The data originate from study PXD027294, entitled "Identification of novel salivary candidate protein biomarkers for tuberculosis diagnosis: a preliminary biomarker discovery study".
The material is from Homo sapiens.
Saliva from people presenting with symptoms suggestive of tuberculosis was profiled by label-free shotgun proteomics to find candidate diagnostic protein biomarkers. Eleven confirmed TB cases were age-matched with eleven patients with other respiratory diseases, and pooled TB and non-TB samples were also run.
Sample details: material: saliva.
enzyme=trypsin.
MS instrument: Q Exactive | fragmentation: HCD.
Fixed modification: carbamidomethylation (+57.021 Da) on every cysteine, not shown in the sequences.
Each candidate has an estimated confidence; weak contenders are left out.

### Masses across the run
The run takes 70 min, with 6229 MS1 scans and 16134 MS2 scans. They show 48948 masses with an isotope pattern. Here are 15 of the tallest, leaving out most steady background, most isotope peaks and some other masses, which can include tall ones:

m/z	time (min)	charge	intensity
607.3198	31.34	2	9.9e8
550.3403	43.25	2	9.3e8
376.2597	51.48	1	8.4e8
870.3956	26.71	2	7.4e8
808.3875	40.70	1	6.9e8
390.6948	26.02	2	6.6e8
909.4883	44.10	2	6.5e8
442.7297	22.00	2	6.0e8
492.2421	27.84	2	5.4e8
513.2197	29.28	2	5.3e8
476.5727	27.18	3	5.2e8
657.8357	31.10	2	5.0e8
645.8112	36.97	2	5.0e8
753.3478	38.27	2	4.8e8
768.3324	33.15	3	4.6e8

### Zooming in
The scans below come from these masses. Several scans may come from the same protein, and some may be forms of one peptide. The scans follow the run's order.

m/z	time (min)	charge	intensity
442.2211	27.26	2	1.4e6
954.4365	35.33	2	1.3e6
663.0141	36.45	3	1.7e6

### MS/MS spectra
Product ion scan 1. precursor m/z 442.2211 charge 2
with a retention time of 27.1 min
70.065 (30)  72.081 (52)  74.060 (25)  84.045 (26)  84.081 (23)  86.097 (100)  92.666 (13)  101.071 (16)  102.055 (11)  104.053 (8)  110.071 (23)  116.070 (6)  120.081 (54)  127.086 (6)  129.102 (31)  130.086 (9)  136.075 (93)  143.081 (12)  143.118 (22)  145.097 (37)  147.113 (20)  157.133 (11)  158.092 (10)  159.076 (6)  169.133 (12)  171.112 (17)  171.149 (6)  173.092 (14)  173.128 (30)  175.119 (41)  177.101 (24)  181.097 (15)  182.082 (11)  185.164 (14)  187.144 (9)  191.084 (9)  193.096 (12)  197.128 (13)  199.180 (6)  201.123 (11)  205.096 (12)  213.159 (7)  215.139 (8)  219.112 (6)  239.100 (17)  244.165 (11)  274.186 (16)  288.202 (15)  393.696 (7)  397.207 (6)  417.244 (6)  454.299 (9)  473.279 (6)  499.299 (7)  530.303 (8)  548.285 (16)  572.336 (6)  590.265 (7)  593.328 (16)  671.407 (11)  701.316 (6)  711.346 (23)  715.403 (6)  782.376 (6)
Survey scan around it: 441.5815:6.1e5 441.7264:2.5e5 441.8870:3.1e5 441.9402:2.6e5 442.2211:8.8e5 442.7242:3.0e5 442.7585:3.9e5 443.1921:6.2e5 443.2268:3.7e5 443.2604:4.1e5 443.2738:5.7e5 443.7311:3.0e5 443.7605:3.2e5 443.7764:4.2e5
Sequences that fit:
- TAYMELR, highly likely, 95%
From: Immunoglobulin heavy variable 1-18 (IGHV1-18, A0A0C4DH31)
Identified fragments: 175.119 is y1, 288.202 is y2, 417.244 is y3, 548.285 is y4, 711.346 is y5, 173.092 is b2, 158.092 is y1-NH3, 74.060 is a1, 145.097 is a2, 84.045 is Imm-E-H2O, 86.097 is Imm-L/I, 102.055 is Imm-E, 104.053 is Imm-M, 136.075 is Imm-Y

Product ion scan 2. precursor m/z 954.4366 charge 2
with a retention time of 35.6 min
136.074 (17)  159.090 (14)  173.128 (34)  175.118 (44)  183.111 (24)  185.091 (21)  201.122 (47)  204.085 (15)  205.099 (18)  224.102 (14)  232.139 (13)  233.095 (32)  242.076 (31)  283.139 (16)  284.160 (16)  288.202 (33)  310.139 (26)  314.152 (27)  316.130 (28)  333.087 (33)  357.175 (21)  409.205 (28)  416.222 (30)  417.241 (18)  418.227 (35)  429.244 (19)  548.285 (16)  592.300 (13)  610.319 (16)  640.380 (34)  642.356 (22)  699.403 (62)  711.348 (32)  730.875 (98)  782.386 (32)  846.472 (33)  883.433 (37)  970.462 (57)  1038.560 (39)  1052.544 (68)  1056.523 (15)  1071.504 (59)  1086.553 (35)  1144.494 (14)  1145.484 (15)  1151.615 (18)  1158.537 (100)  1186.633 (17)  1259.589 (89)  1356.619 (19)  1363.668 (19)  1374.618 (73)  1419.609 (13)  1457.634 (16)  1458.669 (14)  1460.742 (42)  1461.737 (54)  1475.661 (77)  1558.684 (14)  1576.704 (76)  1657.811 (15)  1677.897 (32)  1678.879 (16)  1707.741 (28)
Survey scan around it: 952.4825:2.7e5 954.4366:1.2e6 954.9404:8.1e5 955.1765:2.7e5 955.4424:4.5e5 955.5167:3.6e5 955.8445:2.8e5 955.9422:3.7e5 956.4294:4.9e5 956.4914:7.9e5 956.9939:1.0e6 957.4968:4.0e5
Compared with scan 1, the neutral mass is about 1024.43 Da heavier. The peaks in common include that scan's y1, y2, y3, y4 and y5.
Sequences that fit:
- VTMTTDTSTSTAYMELR, almost certain, 99%
From: Immunoglobulin heavy variable 1-18 (IGHV1-18, A0A0C4DH31)
Identified fragments: 175.118 is y1, 288.202 is y2, 417.241 is y3, 548.285 is y4, 711.348 is y5, 782.386 is y6, 883.433 is y7, 970.462 is y8, 1071.504 is y9, 1158.537 is y10, 1259.589 is y11, 1374.618 is y12, 1475.661 is y13, 1576.704 is y14, 1707.741 is y15, 201.122 is b2, 1356.619 is y12-H2O, 1457.634 is y13-H2O, 1558.684 is y14-H2O, 183.111 is b2-H2O, 314.152 is b3-H2O, 173.128 is a2, 205.099 is TM-CO internal, 233.095 is TM internal, 136.074 is Imm-Y

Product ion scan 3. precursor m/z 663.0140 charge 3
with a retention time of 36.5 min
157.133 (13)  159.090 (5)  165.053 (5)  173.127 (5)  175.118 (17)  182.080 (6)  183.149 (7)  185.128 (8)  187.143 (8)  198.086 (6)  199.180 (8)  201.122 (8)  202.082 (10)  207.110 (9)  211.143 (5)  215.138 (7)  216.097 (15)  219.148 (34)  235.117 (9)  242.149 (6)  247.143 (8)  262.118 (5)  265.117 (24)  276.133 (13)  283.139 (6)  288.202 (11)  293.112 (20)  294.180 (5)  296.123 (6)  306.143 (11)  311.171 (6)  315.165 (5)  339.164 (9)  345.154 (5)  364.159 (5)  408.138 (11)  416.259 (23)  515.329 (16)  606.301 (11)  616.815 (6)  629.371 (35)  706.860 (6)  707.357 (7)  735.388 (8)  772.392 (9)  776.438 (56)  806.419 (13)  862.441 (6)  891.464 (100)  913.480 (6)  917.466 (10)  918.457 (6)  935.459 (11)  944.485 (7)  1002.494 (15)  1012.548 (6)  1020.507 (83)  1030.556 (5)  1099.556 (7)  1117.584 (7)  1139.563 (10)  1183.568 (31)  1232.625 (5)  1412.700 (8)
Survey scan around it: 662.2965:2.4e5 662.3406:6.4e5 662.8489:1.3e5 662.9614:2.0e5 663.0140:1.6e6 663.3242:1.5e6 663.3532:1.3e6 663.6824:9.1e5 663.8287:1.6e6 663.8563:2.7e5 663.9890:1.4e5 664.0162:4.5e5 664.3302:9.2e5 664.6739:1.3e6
Sequences that fit:
- VFQSLPHENKPLTLSNY, more likely than not, 70%
From: Cystatin-B (CSTB, P04080), if the peptide is right
Identified fragments: 182.080 is y1, 296.123 is y2, 1412.700 is y12, 706.860 is y12^2, 944.485 is y16^2, 247.143 is b2, 862.441 is y15-NH3^2, 219.148 is a2, 707.357 is y12^2 iso1

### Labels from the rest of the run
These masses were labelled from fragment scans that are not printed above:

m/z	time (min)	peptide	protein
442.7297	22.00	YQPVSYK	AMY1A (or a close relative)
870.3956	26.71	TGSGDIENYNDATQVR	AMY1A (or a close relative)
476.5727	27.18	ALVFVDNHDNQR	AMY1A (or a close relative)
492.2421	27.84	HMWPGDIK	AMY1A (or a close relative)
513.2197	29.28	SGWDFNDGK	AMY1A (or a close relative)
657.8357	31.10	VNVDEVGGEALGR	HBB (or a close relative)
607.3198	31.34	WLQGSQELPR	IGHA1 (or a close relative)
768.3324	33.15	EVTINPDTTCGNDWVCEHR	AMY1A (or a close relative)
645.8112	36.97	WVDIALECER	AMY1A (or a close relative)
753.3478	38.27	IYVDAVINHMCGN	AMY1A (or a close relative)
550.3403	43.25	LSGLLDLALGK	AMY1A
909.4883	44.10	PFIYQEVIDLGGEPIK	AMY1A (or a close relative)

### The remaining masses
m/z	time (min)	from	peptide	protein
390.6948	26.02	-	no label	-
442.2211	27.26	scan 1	TAYMELR	IGHV1-18
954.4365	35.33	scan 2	VTMTTDTSTSTAYMELR	IGHV1-18
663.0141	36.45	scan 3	VFQSLPHENKPLTLSNY (uncertain)	CSTB, if the peptide is right
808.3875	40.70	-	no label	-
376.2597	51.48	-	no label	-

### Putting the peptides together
- Scans 1 and 2: 2 peptides of Immunoglobulin heavy variable 1-18 (IGHV1-18, A0A0C4DH31). These scans cover residues 87-103 of its 117 residues.